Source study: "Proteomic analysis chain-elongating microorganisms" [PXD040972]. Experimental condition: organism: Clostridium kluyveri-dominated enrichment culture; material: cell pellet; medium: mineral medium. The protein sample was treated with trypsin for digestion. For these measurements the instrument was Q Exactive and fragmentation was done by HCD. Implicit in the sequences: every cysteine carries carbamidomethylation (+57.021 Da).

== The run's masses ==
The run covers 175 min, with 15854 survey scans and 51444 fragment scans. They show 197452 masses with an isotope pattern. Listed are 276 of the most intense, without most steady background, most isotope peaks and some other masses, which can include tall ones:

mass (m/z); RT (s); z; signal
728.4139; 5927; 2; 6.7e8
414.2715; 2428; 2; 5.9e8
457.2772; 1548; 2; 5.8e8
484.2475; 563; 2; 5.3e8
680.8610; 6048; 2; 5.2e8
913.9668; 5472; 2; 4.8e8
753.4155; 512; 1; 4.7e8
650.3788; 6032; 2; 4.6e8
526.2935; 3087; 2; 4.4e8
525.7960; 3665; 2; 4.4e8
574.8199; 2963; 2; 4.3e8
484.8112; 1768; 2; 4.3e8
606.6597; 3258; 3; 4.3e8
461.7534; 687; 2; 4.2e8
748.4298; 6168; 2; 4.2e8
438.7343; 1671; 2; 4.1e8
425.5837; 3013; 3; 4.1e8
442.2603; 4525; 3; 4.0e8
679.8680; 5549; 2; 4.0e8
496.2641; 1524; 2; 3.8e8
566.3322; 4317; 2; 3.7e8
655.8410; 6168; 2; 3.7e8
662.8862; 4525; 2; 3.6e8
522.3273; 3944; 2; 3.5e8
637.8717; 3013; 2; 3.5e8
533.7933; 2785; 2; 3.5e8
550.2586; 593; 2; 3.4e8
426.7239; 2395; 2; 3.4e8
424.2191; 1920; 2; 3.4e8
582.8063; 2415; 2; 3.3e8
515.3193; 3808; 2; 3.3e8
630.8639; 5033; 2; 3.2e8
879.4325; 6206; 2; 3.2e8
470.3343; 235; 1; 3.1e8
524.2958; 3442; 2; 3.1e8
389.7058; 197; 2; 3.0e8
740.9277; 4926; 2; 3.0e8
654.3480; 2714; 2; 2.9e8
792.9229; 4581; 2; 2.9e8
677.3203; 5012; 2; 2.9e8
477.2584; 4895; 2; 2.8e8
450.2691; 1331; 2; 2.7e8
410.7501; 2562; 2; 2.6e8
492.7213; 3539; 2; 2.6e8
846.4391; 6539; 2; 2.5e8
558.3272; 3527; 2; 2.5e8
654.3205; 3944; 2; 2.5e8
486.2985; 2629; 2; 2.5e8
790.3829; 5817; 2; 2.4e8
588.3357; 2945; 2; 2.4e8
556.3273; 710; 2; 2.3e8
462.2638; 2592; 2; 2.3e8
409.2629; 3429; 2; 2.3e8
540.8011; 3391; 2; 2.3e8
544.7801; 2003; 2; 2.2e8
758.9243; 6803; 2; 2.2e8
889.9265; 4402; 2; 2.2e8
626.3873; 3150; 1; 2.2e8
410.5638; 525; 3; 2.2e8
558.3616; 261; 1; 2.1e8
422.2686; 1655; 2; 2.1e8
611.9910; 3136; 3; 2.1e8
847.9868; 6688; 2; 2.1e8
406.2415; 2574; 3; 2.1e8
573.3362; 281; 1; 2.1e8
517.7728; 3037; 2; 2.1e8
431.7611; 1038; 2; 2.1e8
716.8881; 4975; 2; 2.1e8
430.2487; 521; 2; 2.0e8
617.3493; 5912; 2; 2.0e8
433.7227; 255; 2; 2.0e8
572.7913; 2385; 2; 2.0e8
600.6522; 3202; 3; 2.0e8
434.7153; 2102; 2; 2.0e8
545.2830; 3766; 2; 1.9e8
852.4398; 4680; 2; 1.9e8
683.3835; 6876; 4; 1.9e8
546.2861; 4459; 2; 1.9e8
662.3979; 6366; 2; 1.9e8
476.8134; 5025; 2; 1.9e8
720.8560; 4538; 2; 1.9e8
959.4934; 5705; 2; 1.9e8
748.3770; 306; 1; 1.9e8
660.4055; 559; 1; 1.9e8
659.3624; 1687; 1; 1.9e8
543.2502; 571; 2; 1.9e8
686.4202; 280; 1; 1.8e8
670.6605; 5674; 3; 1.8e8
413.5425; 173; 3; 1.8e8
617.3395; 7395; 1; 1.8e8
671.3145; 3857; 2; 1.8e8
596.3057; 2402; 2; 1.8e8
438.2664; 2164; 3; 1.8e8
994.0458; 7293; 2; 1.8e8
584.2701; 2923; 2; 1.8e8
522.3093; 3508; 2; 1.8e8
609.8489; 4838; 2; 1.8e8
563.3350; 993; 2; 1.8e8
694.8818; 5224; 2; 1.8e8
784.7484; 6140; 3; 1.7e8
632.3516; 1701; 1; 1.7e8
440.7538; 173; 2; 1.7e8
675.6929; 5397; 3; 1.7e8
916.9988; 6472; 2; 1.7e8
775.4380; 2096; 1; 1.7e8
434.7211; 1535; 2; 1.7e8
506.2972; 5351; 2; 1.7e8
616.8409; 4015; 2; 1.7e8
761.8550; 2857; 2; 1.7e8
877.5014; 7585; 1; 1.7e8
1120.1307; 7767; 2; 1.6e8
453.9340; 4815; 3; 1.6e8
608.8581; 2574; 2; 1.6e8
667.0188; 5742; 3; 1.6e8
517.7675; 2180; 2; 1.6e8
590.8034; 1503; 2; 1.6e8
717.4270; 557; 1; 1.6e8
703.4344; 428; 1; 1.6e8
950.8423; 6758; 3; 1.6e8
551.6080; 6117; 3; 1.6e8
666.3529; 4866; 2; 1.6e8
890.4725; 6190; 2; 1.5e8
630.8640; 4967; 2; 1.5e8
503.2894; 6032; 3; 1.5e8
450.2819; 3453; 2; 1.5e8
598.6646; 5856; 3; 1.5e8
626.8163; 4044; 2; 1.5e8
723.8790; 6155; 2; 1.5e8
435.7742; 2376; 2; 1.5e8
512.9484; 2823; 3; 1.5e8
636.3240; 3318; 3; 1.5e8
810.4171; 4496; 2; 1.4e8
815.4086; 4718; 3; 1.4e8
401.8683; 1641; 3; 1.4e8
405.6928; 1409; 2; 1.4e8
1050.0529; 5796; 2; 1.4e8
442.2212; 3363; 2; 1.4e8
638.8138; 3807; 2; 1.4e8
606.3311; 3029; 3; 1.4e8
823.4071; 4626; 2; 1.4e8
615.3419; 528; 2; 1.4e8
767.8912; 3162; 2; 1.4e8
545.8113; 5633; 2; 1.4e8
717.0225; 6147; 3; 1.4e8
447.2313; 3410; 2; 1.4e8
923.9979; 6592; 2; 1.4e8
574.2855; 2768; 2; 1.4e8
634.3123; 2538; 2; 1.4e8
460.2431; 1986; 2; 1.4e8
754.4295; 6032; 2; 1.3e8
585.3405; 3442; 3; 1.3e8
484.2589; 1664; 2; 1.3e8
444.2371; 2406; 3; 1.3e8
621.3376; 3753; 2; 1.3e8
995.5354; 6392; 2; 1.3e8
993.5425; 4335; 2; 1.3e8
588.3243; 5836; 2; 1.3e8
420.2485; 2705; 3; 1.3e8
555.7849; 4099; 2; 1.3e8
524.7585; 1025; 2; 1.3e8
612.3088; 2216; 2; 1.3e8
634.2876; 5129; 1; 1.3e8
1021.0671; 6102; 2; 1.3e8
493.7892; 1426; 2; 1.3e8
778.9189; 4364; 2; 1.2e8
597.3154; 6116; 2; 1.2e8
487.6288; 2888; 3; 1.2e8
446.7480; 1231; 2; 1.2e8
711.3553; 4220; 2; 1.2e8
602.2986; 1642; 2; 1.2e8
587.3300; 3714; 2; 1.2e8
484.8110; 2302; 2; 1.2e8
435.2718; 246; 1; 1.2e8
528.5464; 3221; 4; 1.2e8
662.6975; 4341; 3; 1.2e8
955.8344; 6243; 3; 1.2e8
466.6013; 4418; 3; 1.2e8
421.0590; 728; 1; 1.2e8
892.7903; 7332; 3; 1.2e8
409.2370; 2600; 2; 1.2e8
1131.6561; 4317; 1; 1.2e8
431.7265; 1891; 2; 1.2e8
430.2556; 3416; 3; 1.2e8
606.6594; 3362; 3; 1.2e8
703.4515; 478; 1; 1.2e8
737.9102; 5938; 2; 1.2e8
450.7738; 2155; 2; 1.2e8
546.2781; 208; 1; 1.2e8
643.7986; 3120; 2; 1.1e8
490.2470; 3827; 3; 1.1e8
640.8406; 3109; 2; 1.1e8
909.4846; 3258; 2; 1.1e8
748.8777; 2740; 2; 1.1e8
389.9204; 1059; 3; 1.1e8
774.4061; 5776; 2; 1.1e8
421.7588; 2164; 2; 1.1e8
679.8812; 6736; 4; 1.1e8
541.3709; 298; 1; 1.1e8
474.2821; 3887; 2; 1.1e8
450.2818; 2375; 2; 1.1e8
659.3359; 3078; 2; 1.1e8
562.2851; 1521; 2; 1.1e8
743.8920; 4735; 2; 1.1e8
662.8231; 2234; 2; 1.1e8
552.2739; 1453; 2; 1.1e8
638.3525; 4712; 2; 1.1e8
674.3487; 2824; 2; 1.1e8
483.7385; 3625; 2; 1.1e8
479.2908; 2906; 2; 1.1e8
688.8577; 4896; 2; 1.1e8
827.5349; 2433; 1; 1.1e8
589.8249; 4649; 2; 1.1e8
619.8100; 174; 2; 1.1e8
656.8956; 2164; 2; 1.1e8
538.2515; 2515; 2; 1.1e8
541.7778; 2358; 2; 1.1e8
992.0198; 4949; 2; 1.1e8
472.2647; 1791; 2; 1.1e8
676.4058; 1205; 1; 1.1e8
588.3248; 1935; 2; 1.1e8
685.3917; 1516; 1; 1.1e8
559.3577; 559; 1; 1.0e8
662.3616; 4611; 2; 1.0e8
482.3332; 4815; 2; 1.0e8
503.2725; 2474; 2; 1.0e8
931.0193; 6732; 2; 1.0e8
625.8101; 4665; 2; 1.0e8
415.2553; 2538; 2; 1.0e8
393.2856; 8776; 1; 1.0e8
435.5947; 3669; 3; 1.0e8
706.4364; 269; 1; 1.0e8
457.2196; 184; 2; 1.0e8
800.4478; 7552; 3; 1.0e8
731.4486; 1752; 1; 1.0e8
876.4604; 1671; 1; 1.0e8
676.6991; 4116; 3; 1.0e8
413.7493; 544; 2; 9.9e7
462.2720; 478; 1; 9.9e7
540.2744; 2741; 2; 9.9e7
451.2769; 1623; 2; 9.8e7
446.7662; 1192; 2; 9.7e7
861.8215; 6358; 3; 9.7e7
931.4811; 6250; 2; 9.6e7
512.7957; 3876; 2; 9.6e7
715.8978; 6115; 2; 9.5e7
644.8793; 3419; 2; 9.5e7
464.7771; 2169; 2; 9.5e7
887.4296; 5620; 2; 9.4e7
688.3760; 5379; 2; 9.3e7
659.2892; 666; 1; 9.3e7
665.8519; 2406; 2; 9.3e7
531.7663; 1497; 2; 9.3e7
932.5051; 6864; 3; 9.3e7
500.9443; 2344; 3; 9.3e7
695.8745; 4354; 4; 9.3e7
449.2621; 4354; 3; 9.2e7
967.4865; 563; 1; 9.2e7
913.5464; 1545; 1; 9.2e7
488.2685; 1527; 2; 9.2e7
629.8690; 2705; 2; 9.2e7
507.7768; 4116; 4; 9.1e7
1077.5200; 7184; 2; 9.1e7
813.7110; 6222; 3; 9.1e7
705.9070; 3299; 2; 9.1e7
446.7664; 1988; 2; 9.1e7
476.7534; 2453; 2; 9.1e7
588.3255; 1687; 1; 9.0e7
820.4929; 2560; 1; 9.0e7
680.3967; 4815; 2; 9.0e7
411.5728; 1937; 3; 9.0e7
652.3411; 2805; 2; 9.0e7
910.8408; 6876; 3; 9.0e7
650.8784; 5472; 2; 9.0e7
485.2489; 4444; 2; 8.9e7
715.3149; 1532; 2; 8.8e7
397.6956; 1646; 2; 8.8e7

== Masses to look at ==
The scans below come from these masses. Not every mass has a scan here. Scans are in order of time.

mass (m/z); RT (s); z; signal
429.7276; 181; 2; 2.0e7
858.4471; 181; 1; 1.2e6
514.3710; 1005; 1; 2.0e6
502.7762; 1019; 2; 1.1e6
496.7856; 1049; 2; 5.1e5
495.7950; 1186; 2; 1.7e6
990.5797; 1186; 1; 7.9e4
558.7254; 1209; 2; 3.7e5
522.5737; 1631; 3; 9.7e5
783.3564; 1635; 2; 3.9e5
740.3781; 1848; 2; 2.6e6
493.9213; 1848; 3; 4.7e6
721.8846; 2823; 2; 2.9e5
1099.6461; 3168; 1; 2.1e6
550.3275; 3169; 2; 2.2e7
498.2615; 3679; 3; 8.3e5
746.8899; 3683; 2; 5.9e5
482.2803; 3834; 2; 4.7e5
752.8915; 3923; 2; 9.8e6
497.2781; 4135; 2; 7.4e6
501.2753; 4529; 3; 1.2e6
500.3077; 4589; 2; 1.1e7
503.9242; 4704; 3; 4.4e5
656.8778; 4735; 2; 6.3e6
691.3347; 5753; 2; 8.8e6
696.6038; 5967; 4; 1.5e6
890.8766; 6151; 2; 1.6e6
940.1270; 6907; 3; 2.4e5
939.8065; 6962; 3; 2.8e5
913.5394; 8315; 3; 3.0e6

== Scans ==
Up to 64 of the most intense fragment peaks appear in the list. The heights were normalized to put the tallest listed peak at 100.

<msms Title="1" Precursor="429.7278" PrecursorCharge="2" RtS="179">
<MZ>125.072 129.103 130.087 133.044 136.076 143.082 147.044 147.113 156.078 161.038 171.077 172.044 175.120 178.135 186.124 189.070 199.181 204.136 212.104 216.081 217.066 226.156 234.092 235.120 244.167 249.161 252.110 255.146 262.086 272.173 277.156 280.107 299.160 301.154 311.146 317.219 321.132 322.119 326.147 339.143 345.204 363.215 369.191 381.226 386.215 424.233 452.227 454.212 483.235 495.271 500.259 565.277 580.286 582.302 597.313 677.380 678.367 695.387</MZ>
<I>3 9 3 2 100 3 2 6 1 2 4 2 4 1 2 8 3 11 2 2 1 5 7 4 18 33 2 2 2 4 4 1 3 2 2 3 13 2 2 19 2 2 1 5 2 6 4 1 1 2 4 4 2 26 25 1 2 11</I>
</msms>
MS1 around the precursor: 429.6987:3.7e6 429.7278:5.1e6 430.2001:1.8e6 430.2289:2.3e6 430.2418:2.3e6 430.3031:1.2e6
Explained peaks: imm Y = 136.08, a_2 = 249.16, y_5 = 582.30, internal SNH = 339.14, y_2 = 244.17, internal SNH-H2O = 321.13, y_6 = 695.39, y_1-H2O = 129.10, y_1 = 147.11, y_3 = 381.23, y_2-H2O = 226.16, internal LSNH = 452.23, internal HP = 235.12, y_5-NH3 = 565.28, b_2 = 277.16, y_1-NH3 = 130.09, internal NH = 252.11, y_4 = 495.27, y_3-H2O = 363.22, y_6-H2O = 677.38
Peptide call: YLSNHPK [firm]

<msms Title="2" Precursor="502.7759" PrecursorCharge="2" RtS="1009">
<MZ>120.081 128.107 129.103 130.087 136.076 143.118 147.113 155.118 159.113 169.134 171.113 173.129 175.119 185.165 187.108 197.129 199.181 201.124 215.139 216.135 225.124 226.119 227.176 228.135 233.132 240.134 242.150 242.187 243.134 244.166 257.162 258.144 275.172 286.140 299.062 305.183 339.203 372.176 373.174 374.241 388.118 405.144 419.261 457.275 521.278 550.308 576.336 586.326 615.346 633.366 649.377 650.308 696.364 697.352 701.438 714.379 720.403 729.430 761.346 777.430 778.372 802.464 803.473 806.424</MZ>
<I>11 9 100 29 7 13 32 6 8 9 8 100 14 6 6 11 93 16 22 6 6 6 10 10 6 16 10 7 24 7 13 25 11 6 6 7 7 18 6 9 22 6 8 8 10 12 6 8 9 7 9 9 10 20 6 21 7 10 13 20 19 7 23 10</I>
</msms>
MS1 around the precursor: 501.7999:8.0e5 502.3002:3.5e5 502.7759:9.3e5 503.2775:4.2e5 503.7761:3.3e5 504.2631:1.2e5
Explained peaks: y_1-H2O = 129.10, a_2 = 199.18, y_1 = 147.11, y_1-NH3 = 130.09, y_2-NH3 = 258.14, y_6-CH4SO = 714.38, y_6 = 778.37, y_2-H2O = 257.16, y_6-NH3 = 761.35, y_2 = 275.17, b_2 = 227.18, y_4 = 521.28, y_3 = 374.24, y_4-CH4SO = 457.28, internal QEM[Oxidation] = 405.14
Peptide call: LIQEM[Oxidation]VQK [firm]

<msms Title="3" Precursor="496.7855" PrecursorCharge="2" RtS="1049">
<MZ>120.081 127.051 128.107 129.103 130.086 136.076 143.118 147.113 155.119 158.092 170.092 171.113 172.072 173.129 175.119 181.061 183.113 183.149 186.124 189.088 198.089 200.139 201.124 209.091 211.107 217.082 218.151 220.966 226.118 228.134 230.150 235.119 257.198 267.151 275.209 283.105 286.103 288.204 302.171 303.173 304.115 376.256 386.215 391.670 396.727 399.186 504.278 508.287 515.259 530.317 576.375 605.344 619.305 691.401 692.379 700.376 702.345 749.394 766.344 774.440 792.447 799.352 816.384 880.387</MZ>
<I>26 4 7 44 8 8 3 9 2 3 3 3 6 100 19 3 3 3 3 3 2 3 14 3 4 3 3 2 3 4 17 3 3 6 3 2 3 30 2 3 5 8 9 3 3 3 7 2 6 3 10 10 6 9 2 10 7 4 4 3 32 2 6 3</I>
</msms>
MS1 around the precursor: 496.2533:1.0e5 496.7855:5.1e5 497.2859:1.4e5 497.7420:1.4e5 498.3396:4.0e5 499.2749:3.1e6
Explained peaks: a_2 = 173.13, y_1-H2O = 129.10, y_7 = 792.45, b_2 = 201.12, y_5 = 576.38, y_1 = 147.11, y_6 = 691.40, y_1-NH3 = 130.09, y_3 = 376.26, internal TDS = 304.12, b_4-H2O = 399.19, y_7-H2O = 774.44, y_2 = 275.21, internal TDS-H2O = 286.10, b_2-H2O = 183.11, y_7 2+ = 396.73, y_2-H2O = 257.20, b_3 = 302.17
Peptide call: SITDSITKK [firm]

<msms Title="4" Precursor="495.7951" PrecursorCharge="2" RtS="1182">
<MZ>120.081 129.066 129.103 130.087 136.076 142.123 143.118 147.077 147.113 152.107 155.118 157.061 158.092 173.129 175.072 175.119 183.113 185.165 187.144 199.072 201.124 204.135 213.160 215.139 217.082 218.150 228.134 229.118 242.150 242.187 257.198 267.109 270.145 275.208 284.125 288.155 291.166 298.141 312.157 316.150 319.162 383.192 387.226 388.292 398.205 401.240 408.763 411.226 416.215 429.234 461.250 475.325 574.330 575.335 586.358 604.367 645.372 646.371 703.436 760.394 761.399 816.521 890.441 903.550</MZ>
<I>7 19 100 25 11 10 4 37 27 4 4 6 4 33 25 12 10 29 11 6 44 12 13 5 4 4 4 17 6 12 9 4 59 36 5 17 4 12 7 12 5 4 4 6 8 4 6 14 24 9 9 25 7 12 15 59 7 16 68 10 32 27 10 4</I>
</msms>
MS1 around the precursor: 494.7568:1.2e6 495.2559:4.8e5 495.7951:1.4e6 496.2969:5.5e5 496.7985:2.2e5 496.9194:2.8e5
Explained peaks: y_1-H2O = 129.10, y_6 = 703.44, b_3-H2O = 270.15, y_5 = 604.37, internal SL = 201.12, a_2 = 147.08, y_2 = 275.21, internal SL-CO = 173.13, internal LV-CO = 185.17, y_1 = 147.11, y_7 = 816.52, y_4 = 475.33, b_2 = 175.07, y_1-NH3 = 130.09, b_3 = 288.16, y_5-H2O = 586.36, internal LV = 213.16, internal IK = 242.19, internal VES = 316.15, internal VES-H2O = 298.14, internal SL-H2O = 183.11, internal SLVE = 429.23, y_2-H2O = 257.20, y_7 2+ = 408.76, internal ES-H2O = 199.07, b_2-H2O = 157.06, y_3 = 388.29, b_4 = 387.23, internal ES = 217.08, y_8 = 903.55
Peptide call: SSLVESIKK [firm]
Probable co-eluting peptide: VEDALNATR/2 at m/z 494.76, with y_1 = 175.12, b_2 = 229.12, y_4 = 461.25, y_5 = 574.33, y_6 = 645.37, y_7 = 760.39

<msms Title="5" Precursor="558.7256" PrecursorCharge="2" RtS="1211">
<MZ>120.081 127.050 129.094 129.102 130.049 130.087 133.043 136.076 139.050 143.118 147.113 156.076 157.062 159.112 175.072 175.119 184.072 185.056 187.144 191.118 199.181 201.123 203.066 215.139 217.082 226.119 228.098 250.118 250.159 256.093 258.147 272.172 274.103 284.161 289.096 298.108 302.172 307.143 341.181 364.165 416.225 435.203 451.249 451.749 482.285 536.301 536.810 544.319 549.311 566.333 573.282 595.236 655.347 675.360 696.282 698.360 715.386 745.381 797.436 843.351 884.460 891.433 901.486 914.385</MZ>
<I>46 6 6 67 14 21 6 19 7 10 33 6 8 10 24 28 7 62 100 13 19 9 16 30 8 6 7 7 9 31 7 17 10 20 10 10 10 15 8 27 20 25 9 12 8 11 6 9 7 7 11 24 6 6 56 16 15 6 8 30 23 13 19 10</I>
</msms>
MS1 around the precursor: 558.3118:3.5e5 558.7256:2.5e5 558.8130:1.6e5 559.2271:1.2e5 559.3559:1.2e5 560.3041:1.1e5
Explained peaks: y_1-H2O = 129.10, b_2-H2O = 185.06, y_6 = 696.28, imm F = 120.08, y_1 = 147.11, b_3-H2O = 256.09, y_7 = 843.35, y_3 = 364.17, y_4 = 435.20, a_2 = 175.07, y_5 = 595.24, y_1-NH3 = 130.09, b_2 = 203.07, y_2 = 307.14, internal CAG = 289.10, b_3 = 274.10, y_8 = 914.39, imm C(cam) = 133.04
Peptide call: DSAFTCAGCK [firm]

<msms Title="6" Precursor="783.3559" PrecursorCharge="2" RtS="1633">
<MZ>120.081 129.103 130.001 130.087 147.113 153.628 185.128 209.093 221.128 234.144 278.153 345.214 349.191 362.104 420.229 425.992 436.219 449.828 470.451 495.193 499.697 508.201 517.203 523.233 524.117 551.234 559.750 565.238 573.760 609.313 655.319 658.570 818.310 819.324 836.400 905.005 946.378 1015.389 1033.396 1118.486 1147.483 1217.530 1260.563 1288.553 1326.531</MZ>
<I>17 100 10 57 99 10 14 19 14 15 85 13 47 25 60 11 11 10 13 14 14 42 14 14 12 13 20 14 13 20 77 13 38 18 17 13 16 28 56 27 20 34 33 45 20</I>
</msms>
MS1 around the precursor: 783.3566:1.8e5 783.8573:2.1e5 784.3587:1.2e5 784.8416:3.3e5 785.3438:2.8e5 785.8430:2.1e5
Explained peaks: y_1-H2O = 129.10, y_1 = 147.11, y_2 = 278.15, y_4 = 420.23, y_1-NH3 = 130.09, b_9 = 1033.40, y_3 = 349.19, b_12 = 1288.55, b_9-H2O 2+ = 508.20, b_7 = 818.31, b_11 = 1217.53, a_12 = 1260.56, b_9-H2O = 1015.39, b_8 = 946.38, internal IA = 185.13, b_9 2+ = 517.20, b_10-NH3 2+ = 565.24
Peptide call: VCGRDDDQSIAAMK [firm]

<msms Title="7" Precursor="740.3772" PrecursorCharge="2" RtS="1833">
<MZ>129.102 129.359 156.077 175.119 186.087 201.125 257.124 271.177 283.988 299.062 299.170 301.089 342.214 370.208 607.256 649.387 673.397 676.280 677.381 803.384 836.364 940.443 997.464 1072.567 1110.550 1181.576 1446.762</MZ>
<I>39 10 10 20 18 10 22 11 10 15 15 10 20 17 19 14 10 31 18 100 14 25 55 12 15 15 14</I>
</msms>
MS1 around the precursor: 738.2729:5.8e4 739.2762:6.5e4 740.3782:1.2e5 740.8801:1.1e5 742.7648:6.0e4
Explained peaks: y_8 = 803.38, y_10 = 997.46, y_9 = 940.44, a_5 = 342.21, y_1 = 175.12, y_6 = 607.26, b_8 = 677.38, b_3 = 186.09, b_5 = 370.21, y_11 = 1110.55, b_4 = 299.17, y_12 = 1181.58, a_4 = 271.18
Peptide call: GGAIALGHPVGCSGAR [firm]

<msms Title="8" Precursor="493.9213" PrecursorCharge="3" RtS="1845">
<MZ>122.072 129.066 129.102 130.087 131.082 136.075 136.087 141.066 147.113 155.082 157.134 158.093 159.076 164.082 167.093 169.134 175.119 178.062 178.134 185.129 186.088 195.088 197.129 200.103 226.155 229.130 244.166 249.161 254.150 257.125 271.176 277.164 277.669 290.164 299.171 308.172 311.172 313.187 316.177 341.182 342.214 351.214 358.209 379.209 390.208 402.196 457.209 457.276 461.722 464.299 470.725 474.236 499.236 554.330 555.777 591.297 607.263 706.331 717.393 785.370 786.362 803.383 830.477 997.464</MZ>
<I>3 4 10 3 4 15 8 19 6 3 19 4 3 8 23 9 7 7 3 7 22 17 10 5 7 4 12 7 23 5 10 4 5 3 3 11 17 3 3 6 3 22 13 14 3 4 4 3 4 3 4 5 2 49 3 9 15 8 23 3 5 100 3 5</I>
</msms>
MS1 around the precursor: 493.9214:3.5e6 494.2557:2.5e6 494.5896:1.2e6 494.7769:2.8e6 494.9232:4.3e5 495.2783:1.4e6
Same neutral mass as scan 7, at another charge and at about the same time. The peaks in common include that scan's b_3, b_4, y_1, y_6, y_8 and y_10.
Explained peaks: y_8 = 803.38, internal PVG = 254.15, b_3 = 186.09, y_6 = 607.26, internal ALGH = 379.21, internal LGH = 308.17, a_4 = 271.18, y_12 2+ = 591.30, y_7 = 706.33, y_1 = 175.12, y_8-NH3 = 786.36, y_10 = 997.46, y_9-H2O 2+ = 461.72, y_8 2+ = 402.20, y_2-NH3 = 229.13, y_9 2+ = 470.73, a_3 = 158.09, y_8-H2O = 785.37, b_4 = 299.17, y_4 = 390.21, internal GAIA = 313.19, y_11 2+ = 555.78, y_10 2+ = 499.24
Peptide call: GGAIALGHPVGCSGAR [firm]

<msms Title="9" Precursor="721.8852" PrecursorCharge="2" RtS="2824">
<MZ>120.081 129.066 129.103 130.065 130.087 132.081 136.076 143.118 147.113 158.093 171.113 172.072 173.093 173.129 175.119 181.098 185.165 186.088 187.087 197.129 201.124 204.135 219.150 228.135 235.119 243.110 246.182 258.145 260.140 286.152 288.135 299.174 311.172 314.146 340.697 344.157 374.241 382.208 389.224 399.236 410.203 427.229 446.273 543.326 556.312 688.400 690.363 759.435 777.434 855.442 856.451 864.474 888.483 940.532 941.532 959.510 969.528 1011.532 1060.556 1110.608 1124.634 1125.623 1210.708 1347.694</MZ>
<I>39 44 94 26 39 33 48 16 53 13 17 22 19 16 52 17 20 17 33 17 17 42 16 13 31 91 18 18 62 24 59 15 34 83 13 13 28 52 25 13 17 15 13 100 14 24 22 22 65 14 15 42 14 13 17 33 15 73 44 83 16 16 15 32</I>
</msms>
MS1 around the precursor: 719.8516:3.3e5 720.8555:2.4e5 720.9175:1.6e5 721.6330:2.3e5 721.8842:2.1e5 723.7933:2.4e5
Explained peaks: no assignments
Peptide call: no confident match

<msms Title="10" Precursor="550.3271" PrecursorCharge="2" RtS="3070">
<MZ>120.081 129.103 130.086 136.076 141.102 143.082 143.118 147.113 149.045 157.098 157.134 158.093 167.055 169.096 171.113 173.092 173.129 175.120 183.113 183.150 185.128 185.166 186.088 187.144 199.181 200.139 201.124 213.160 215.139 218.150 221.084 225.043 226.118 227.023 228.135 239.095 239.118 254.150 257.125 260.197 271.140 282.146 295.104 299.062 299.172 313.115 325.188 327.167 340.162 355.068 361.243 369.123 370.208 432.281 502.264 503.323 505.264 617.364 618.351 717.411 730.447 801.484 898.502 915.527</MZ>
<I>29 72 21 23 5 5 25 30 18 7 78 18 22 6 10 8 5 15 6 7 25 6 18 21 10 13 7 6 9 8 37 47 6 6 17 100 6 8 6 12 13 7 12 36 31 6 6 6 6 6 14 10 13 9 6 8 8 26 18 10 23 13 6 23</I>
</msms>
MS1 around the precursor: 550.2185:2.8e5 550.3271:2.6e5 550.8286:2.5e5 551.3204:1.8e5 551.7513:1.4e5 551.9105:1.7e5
Explained peaks: a_2 = 157.13, y_1-H2O = 129.10, b_3 = 299.17, y_1 = 147.11, y_6 = 617.36, b_2 = 185.13, y_7 = 730.45, y_9 = 915.53, y_1-NH3 = 130.09, y_3 = 361.24, b_4 = 370.21, y_8 = 801.48, y_2 = 260.20, y_4 = 432.28, y_5 = 503.32, b_3-NH3 = 282.15, internal NAA = 257.13, y_9-NH3 = 898.50
Peptide call: ALNALNAATLK [firm]

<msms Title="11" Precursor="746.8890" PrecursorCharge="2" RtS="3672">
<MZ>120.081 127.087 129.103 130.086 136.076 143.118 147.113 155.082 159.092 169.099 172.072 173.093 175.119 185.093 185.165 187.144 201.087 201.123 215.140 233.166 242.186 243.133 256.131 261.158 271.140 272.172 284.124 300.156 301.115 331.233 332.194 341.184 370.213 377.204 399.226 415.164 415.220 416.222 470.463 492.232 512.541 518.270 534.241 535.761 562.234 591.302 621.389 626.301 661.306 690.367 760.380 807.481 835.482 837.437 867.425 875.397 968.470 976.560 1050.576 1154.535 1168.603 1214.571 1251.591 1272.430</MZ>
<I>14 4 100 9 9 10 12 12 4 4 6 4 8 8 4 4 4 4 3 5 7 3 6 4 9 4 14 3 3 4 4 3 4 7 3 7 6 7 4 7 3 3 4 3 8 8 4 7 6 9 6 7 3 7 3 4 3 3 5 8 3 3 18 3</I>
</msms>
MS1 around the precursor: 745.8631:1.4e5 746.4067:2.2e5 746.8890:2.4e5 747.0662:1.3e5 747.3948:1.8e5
Explained peaks: y_1-H2O = 129.10, y_11 = 1251.59, imm F = 120.08, internal PGE = 284.12, y_1 = 147.11, y_1-NH3 = 130.09, y_6 = 690.37, internal PGEMF = 562.23, y_5 = 591.30, y_10 = 1154.54, y_3 = 377.20, y_11 2+ = 626.30, y_7 = 837.44, y_4 = 492.23, b_2 = 242.19, internal PGEM = 415.16, internal PGEMFV = 661.31, internal VVDT = 415.22, y_8 = 968.47
Peptide call: LKPGEMFVVDTEK [firm]

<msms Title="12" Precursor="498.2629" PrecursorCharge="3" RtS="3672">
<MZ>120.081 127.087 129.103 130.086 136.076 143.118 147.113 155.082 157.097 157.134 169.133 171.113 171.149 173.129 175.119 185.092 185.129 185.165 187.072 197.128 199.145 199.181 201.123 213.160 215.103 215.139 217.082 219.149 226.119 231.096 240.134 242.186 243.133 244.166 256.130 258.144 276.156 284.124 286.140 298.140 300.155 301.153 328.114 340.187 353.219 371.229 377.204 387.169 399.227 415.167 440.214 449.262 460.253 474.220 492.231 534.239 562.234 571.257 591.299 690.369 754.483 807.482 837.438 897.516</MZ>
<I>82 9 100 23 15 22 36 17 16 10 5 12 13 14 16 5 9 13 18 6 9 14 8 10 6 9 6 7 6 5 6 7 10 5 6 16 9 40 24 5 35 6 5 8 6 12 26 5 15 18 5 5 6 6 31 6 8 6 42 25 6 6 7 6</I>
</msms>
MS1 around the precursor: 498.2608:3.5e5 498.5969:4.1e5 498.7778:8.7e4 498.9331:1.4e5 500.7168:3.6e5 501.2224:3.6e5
The same neutral mass as scan 11, in a different charge state and at about the same time. The peaks in common include scan 11's b_2, y_1, y_3, y_4, y_5, y_6 and y_7.
Explained peaks: y_1-H2O = 129.10, imm F = 120.08, y_5 = 591.30, internal PGE = 284.12, y_1 = 147.11, y_4 = 492.23, y_3 = 377.20, y_6 = 690.37, y_1-NH3 = 130.09, internal PGEM = 415.17, y_2-H2O = 258.14, y_2 = 276.16, internal PGEMF = 562.23, y_7 = 837.44, b_2 = 242.19, y_4-H2O = 474.22
Peptide call: LKPGEMFVVDTEK [firm]

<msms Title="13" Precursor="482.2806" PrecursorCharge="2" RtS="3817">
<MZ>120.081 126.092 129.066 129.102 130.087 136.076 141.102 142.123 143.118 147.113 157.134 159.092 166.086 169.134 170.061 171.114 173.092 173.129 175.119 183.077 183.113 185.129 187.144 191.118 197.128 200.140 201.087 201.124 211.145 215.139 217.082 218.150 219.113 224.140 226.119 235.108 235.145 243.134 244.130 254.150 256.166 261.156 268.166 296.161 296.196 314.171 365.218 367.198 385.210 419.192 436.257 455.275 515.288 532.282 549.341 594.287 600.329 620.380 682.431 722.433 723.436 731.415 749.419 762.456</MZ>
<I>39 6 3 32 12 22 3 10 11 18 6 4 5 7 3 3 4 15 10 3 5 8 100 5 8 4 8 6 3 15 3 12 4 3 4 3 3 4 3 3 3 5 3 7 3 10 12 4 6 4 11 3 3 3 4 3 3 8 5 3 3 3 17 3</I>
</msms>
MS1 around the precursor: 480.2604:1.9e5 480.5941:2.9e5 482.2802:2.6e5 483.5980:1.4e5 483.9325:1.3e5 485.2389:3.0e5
Explained peaks: a_2 = 187.14, imm F = 120.08, y_1-H2O = 129.10, y_1 = 147.11, y_7 = 749.42, b_2 = 215.14, y_3 = 365.22, y_1-NH3 = 130.09, y_2 = 218.15, y_4 = 436.26, internal IEA = 314.17, internal AL = 185.13, y_6 = 620.38, b_2-H2O = 197.13, internal EA = 201.09, internal IEA-H2O = 296.16, y_2-NH3 = 201.12, internal AL-CO = 157.13, internal EALA = 385.21, internal AF-CO = 191.12, internal AF = 219.11, internal IE = 243.13, y_2-H2O = 200.14, internal EA-CO = 173.09, y_5 = 549.34, internal ALA = 256.17, internal EA-H2O = 183.08, y_7-H2O = 731.42
Peptide call: TIEALAFAK [firm]

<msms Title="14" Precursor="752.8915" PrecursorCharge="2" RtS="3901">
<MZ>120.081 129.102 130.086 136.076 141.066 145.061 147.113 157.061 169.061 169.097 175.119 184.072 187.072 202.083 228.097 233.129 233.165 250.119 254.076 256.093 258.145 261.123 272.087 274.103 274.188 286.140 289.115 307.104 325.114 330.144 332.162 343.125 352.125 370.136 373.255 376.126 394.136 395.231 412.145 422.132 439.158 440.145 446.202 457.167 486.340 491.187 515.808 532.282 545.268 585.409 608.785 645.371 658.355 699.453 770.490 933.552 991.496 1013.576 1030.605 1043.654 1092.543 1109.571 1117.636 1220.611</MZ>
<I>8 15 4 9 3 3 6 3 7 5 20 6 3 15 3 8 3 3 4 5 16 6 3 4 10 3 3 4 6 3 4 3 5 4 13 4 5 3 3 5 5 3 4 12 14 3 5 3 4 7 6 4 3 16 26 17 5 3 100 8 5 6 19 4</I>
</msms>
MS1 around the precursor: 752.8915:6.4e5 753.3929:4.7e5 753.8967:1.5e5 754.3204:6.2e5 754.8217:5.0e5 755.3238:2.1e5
Explained peaks: y_9 = 1030.61, y_7 = 770.49, y_1 = 175.12, y_10 = 1117.64, y_8 = 933.55, y_6 = 699.45, internal SN = 202.08, y_4 = 486.34, y_3 = 373.26, b_5-H2O = 457.17, y_2 = 274.19, imm Y = 136.08, internal PY-CO = 233.13, y_5 = 585.41, b_2-H2O = 169.06, internal PY = 261.12, internal SN-H2O = 184.07, b_3-H2O = 256.09, y_9 2+ = 515.81, internal PYANV = 545.27, internal PYAN = 446.20, b_3 = 274.10, internal PYA = 332.16, b_4-H2O = 370.14, y_9-NH3 = 1013.58, internal SNS = 289.12, b_2 = 187.07, internal PYANVI = 658.36, internal GS = 145.06
Peptide call: EGSNSPYANVIVVR [firm]

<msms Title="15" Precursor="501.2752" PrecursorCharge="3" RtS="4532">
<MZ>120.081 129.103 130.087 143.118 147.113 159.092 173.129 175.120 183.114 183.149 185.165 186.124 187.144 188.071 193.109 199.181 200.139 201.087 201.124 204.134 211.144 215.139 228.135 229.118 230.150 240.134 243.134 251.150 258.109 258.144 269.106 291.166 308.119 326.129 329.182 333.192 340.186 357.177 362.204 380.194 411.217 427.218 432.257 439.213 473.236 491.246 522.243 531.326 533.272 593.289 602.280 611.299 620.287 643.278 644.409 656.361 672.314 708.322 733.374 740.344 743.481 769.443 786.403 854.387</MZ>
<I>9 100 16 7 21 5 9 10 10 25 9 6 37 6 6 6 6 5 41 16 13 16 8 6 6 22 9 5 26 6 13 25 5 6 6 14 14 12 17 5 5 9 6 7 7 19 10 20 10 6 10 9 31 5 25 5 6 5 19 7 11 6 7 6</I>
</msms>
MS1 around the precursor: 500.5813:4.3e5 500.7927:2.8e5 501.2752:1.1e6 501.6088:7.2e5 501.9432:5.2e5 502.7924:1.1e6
Explained peaks: y_1-H2O = 129.10, y_6 = 620.29, y_3 = 291.17, y_1 = 147.11, y_7 = 733.37, y_5 = 491.25, y_4 = 362.20, y_2 = 204.13, y_1-NH3 = 130.09, internal PIE = 340.19, y_6-H2O = 602.28, internal PIES = 427.22, y_5-H2O = 473.24, b_2 = 230.15, b_7 = 769.44, y_2-H2O = 186.12, b_6 = 656.36
Peptide call: TKPIESLLEEASGK [firm]

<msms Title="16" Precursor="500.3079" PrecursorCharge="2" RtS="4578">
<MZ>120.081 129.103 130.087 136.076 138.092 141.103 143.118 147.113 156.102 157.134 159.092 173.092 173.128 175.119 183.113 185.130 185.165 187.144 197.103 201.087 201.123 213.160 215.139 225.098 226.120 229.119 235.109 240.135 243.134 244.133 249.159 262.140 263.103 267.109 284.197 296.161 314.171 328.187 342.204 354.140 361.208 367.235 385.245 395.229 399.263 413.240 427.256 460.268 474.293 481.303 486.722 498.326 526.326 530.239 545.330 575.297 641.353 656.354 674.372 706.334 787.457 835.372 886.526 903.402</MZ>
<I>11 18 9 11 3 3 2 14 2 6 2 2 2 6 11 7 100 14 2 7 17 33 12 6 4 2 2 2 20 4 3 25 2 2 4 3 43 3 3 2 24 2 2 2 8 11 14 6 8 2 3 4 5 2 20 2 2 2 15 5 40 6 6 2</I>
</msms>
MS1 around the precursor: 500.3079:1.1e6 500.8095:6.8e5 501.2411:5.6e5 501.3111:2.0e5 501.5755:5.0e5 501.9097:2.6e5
Explained peaks: a_2 = 185.17, internal LEA = 314.17, y_7 = 787.46, b_2 = 213.16, y_2 = 262.14, y_3 = 361.21, y_5 = 545.33, internal LE = 243.13, y_1-H2O = 129.10, y_6 = 674.37, y_1 = 147.11, internal LEAL = 427.26, internal LE-CO = 215.14, internal VLEA = 413.24, y_1-NH3 = 130.09, y_4 = 474.29, internal AL = 185.13, internal EA = 201.09, internal AL-CO = 157.13, y_8 = 886.53, b_5 = 526.33, y_2-H2O = 244.13, a_5 = 498.33, internal ALV = 284.20, internal VLE = 342.20, internal LVD = 328.19, internal LEA-H2O = 296.16, internal EA-CO = 173.09
Peptide call: LVLEALVDK [firm]

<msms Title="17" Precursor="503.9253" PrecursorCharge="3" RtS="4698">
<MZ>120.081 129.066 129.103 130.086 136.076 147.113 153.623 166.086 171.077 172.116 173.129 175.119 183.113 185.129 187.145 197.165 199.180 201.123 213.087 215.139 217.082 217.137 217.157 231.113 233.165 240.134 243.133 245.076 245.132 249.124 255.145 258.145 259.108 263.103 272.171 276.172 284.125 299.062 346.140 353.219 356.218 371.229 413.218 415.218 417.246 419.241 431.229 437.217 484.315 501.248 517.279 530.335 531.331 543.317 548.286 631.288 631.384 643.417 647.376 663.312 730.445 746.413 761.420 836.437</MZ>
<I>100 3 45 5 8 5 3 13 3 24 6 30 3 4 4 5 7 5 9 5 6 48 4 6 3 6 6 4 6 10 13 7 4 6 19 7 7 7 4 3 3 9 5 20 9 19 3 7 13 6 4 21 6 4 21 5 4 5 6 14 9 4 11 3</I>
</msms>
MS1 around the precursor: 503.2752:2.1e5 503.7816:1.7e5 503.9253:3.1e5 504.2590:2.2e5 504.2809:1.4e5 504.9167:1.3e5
Explained peaks: imm F = 120.08, y_1 = 175.12, y_4 = 548.29, y_2 = 272.17, y_3 = 419.24, y_5 = 663.31, b_4 = 484.32, y_2-NH3 = 255.15, b_3 = 371.23, b_2 = 258.15, internal EI = 243.13, internal FD = 263.10, internal DT = 217.08, b_2-H2O = 240.13, internal EI-CO = 215.14, internal DE = 245.08, b_5 = 631.38, b_6 = 746.41, internal EII = 356.22, b_3-H2O = 353.22
Peptide call: KEIIFDTDEFPR [firm]

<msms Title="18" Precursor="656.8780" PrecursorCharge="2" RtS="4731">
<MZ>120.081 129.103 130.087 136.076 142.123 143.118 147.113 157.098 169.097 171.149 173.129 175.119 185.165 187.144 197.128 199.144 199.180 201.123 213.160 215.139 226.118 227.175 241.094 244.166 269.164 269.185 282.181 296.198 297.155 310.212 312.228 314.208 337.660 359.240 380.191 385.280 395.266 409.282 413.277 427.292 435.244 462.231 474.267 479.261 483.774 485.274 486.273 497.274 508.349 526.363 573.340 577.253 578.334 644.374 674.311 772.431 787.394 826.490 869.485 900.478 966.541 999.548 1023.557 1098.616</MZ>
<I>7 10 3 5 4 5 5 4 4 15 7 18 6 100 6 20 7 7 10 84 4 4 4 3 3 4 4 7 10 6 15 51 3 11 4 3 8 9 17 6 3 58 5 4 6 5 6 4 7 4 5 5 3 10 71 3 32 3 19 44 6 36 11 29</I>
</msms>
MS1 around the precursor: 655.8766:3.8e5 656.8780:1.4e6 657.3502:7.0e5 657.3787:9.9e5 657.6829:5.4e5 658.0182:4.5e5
Explained peaks: a_2 = 187.14, b_2 = 215.14, y_6 = 674.31, y_4 = 462.23, b_3 = 314.21, y_8 = 900.48, y_9 = 999.55, y_7 = 787.39, y_10 = 1098.62, internal VV = 199.14, y_1 = 175.12, b_4 = 413.28, internal VV-CO = 171.15, internal IVV = 312.23, internal IV = 213.16, b_4-H2O = 395.27, b_3-H2O = 296.20, b_5-H2O = 508.35, internal IL-CO = 199.18, b_2-H2O = 197.13, internal IV-CO = 185.17, y_5 = 577.25, b_5 = 526.36, internal IL = 227.18, a_4 = 385.28, y_6 2+ = 337.66
Peptide call: TIVVILPDTGER [firm]
Probable co-eluting peptide: VGGTVTVVSM[Oxidation]GPPQAVDALR/3 at m/z 657.35, with b_2 = 157.10, y_3 = 359.24, y_4 = 474.27, y_5 = 573.34, y_6 = 644.37, y_7 = 772.43, y_8 = 869.49, y_9 = 966.54, y_10 = 1023.56

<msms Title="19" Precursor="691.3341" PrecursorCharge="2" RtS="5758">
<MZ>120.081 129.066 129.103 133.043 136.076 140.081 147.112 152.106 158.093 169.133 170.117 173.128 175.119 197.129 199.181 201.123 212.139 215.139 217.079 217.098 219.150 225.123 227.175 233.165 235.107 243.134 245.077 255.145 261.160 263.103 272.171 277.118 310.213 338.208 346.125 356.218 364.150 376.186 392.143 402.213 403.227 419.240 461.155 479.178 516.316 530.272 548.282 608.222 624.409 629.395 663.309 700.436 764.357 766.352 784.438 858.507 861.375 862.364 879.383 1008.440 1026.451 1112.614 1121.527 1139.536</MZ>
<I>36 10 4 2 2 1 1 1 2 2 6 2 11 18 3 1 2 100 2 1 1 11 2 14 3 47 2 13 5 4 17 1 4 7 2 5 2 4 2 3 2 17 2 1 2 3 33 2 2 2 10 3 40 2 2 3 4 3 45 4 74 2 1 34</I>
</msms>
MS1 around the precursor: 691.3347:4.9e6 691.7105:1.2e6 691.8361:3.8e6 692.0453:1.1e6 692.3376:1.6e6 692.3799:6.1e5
Compared with scan 17, the neutral mass is about 128.10 Da lighter. Recurring here: scan 17's y_1, y_2, y_3, y_4 and y_5. Shifted by that mass: scan 17's b_3 to 243.13 (b_2 here), b_4 to 356.22 (b_3 here).
Explained peaks: a_2 = 215.14, y_8 = 1026.45, b_2 = 243.13, y_7 = 879.38, y_6 = 764.36, imm F = 120.08, y_9 = 1139.54, y_4 = 548.28, y_3 = 419.24, y_2 = 272.17, internal IF-CO = 233.17, y_2-NH3 = 255.15, b_2-H2O = 225.12, y_1 = 175.12, y_5 = 663.31, b_3-H2O = 338.21, b_3 = 356.22, internal IF = 261.16, y_7-H2O = 861.38, internal IFD = 376.19, internal FD = 263.10, y_8-H2O = 1008.44, y_3-NH3 = 402.21, y_4-H2O = 530.27, internal II-CO = 199.18, internal FD-CO = 235.11, y_7-NH3 = 862.36, internal FDT = 364.15, y_1-NH3 = 158.09, internal TDE = 346.13, internal DEF = 392.14, internal DE = 245.08, internal II = 227.18, internal EF = 277.12, internal FDTD = 479.18, y_9-H2O = 1121.53
Peptide call: EIIFDTDEFPR [firm]

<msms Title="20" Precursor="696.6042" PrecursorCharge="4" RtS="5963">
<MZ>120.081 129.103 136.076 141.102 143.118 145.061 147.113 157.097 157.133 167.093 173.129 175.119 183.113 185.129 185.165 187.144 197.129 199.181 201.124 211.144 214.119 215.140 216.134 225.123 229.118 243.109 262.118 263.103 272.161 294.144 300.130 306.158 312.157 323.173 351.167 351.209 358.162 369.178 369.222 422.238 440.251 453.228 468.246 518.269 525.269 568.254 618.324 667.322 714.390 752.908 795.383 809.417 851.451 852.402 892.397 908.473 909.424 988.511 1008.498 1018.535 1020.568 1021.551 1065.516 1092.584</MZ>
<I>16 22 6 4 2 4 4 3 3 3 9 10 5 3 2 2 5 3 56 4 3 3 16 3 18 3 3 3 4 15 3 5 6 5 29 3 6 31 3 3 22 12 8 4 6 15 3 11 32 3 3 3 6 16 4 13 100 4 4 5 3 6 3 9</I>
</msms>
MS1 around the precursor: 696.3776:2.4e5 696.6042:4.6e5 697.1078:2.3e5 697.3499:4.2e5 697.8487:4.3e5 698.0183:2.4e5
Explained peaks: a_2 = 201.12, y_8 = 714.39, b_2 = 229.12, imm F = 120.08, y_10 = 908.47, y_1 = 175.12, y_12 = 1092.58, y_11 = 1021.55, b_3 = 358.16, y_9 = 851.45, y_6 = 518.27, internal NGGA = 300.13, y_17 2+ = 752.91
Peptide call: DLEFDMSKVNVNGGAIALGHPVGASGAR selected as M+1 [good]

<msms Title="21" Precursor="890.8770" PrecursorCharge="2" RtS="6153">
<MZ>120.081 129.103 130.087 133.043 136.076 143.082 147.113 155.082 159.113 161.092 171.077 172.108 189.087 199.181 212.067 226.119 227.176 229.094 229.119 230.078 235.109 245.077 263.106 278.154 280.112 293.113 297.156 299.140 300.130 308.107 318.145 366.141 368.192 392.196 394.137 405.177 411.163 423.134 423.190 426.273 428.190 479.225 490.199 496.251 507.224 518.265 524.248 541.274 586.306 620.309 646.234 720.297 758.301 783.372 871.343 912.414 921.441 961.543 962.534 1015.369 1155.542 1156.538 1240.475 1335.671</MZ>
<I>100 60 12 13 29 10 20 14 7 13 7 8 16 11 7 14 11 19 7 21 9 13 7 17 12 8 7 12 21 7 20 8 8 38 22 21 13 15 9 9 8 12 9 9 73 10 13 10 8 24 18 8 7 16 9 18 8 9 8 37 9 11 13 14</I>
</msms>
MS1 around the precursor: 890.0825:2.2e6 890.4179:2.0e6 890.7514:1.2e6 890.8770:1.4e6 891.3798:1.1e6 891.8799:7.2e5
Explained peaks: y_10 = 1015.37, imm Y = 136.08, b_3 = 300.13, b_2 = 229.09, b_6-NH3 = 524.25, y_13 = 1240.48, b_5-NH3 = 411.16, b_6 = 541.27, b_5 = 428.19, b_2-NH3 = 212.07
Peptide call: NNAAGLPGAPGMGGMDGMY [good]

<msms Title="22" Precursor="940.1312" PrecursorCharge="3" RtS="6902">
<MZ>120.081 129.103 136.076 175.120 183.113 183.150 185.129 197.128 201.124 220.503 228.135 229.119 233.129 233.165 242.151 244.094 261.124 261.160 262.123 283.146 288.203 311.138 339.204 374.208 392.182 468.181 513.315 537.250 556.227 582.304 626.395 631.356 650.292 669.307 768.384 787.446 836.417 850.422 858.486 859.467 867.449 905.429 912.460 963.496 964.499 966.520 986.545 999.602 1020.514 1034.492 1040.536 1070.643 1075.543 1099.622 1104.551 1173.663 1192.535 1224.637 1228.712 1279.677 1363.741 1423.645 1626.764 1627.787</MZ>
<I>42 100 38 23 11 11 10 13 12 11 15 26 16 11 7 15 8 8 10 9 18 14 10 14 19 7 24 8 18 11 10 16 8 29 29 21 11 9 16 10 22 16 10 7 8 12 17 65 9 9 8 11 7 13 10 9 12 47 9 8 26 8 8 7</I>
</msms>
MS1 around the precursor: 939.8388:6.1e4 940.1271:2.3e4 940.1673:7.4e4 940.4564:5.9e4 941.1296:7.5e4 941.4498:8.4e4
Explained peaks: imm F = 120.08, imm Y = 136.08, b_2 = 229.12, y_11 = 1363.74, y_1 = 175.12, b_3 = 392.18, a_2 = 201.12, y_4 = 582.30, y_7 = 912.46, y_4-NH3 2+ = 283.15
Peptide call: VEYFIVN[Deamidated]GLECEPLLQSDKYLMR selected as M+1 [fair]

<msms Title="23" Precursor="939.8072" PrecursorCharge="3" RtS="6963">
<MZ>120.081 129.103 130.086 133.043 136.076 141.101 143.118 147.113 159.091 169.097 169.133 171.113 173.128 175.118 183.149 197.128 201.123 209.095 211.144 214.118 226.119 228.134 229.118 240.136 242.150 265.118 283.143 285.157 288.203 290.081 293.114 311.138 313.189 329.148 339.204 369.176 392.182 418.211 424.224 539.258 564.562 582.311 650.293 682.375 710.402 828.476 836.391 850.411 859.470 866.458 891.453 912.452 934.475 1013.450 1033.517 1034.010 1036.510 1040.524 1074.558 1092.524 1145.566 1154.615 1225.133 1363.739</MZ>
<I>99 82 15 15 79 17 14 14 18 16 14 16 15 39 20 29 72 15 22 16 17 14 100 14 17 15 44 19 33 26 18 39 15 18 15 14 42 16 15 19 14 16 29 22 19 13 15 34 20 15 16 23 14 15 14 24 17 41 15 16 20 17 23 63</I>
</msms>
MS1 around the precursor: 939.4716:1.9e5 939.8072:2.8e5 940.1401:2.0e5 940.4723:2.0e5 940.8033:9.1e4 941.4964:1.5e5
Explained peaks: b_2 = 229.12, imm F = 120.08, imm Y = 136.08, a_2 = 201.12, y_11 = 1363.74, y_4-NH3 2+ = 283.14, b_3 = 392.18, y_8 = 1040.52, internal YF = 311.14, y_1 = 175.12, internal EC = 290.08, y_17 2+ 13C = 1034.01, y_7 = 912.45, y_11 2+ = 682.38, internal PL = 211.14, internal PL-CO = 183.15, internal NGL = 285.16, y_5 = 710.40, b_4 = 539.26, internal EY = 293.11, internal LQ = 242.15, internal VN = 214.12, internal GL = 171.11, y_4 = 582.31, internal EY-CO = 265.12, internal YFI = 424.22, imm C(cam) = 133.04, y_17 2+ = 1033.52, internal GL-CO = 143.12
Peptide call: VEYFIVNGLECEPLLQSDKYLMR selected as M+1 [good]; or VEYFIVN[Deamidated]GLECEPLLQSDKYLMR [speculative]
The extra dalton could be deamidation or an isotope peak.

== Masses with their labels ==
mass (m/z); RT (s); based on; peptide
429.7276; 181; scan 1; YLSNHPK
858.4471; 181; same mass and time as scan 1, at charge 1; YLSNHPK
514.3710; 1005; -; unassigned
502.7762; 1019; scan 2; LIQEM[Oxidation]VQK
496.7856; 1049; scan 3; SITDSITKK
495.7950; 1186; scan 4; SSLVESIKK
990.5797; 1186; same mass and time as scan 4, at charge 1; SSLVESIKK
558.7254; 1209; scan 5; DSAFTCAGCK
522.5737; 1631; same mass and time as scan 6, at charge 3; VCGRDDDQSIAAMK
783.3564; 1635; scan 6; VCGRDDDQSIAAMK
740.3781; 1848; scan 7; GGAIALGHPVGCSGAR
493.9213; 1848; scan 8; GGAIALGHPVGCSGAR
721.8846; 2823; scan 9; unassigned
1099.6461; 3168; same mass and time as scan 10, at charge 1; ALNALNAATLK
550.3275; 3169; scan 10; ALNALNAATLK
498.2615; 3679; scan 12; LKPGEMFVVDTEK
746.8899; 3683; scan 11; LKPGEMFVVDTEK
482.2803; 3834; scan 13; TIEALAFAK
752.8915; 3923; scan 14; EGSNSPYANVIVVR
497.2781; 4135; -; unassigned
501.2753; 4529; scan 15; TKPIESLLEEASGK
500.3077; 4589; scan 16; LVLEALVDK
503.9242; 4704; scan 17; KEIIFDTDEFPR
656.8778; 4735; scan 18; TIVVILPDTGER
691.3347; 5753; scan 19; EIIFDTDEFPR
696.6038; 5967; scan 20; DLEFDMSKVNVNGGAIALGHPVGASGAR selected as M+1
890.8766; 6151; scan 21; NNAAGLPGAPGMGGMDGMY
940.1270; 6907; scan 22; VEYFIVN[Deamidated]GLECEPLLQSDKYLMR selected as M+1 (uncertain)
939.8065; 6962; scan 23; VEYFIVNGLECEPLLQSDKYLMR selected as M+1
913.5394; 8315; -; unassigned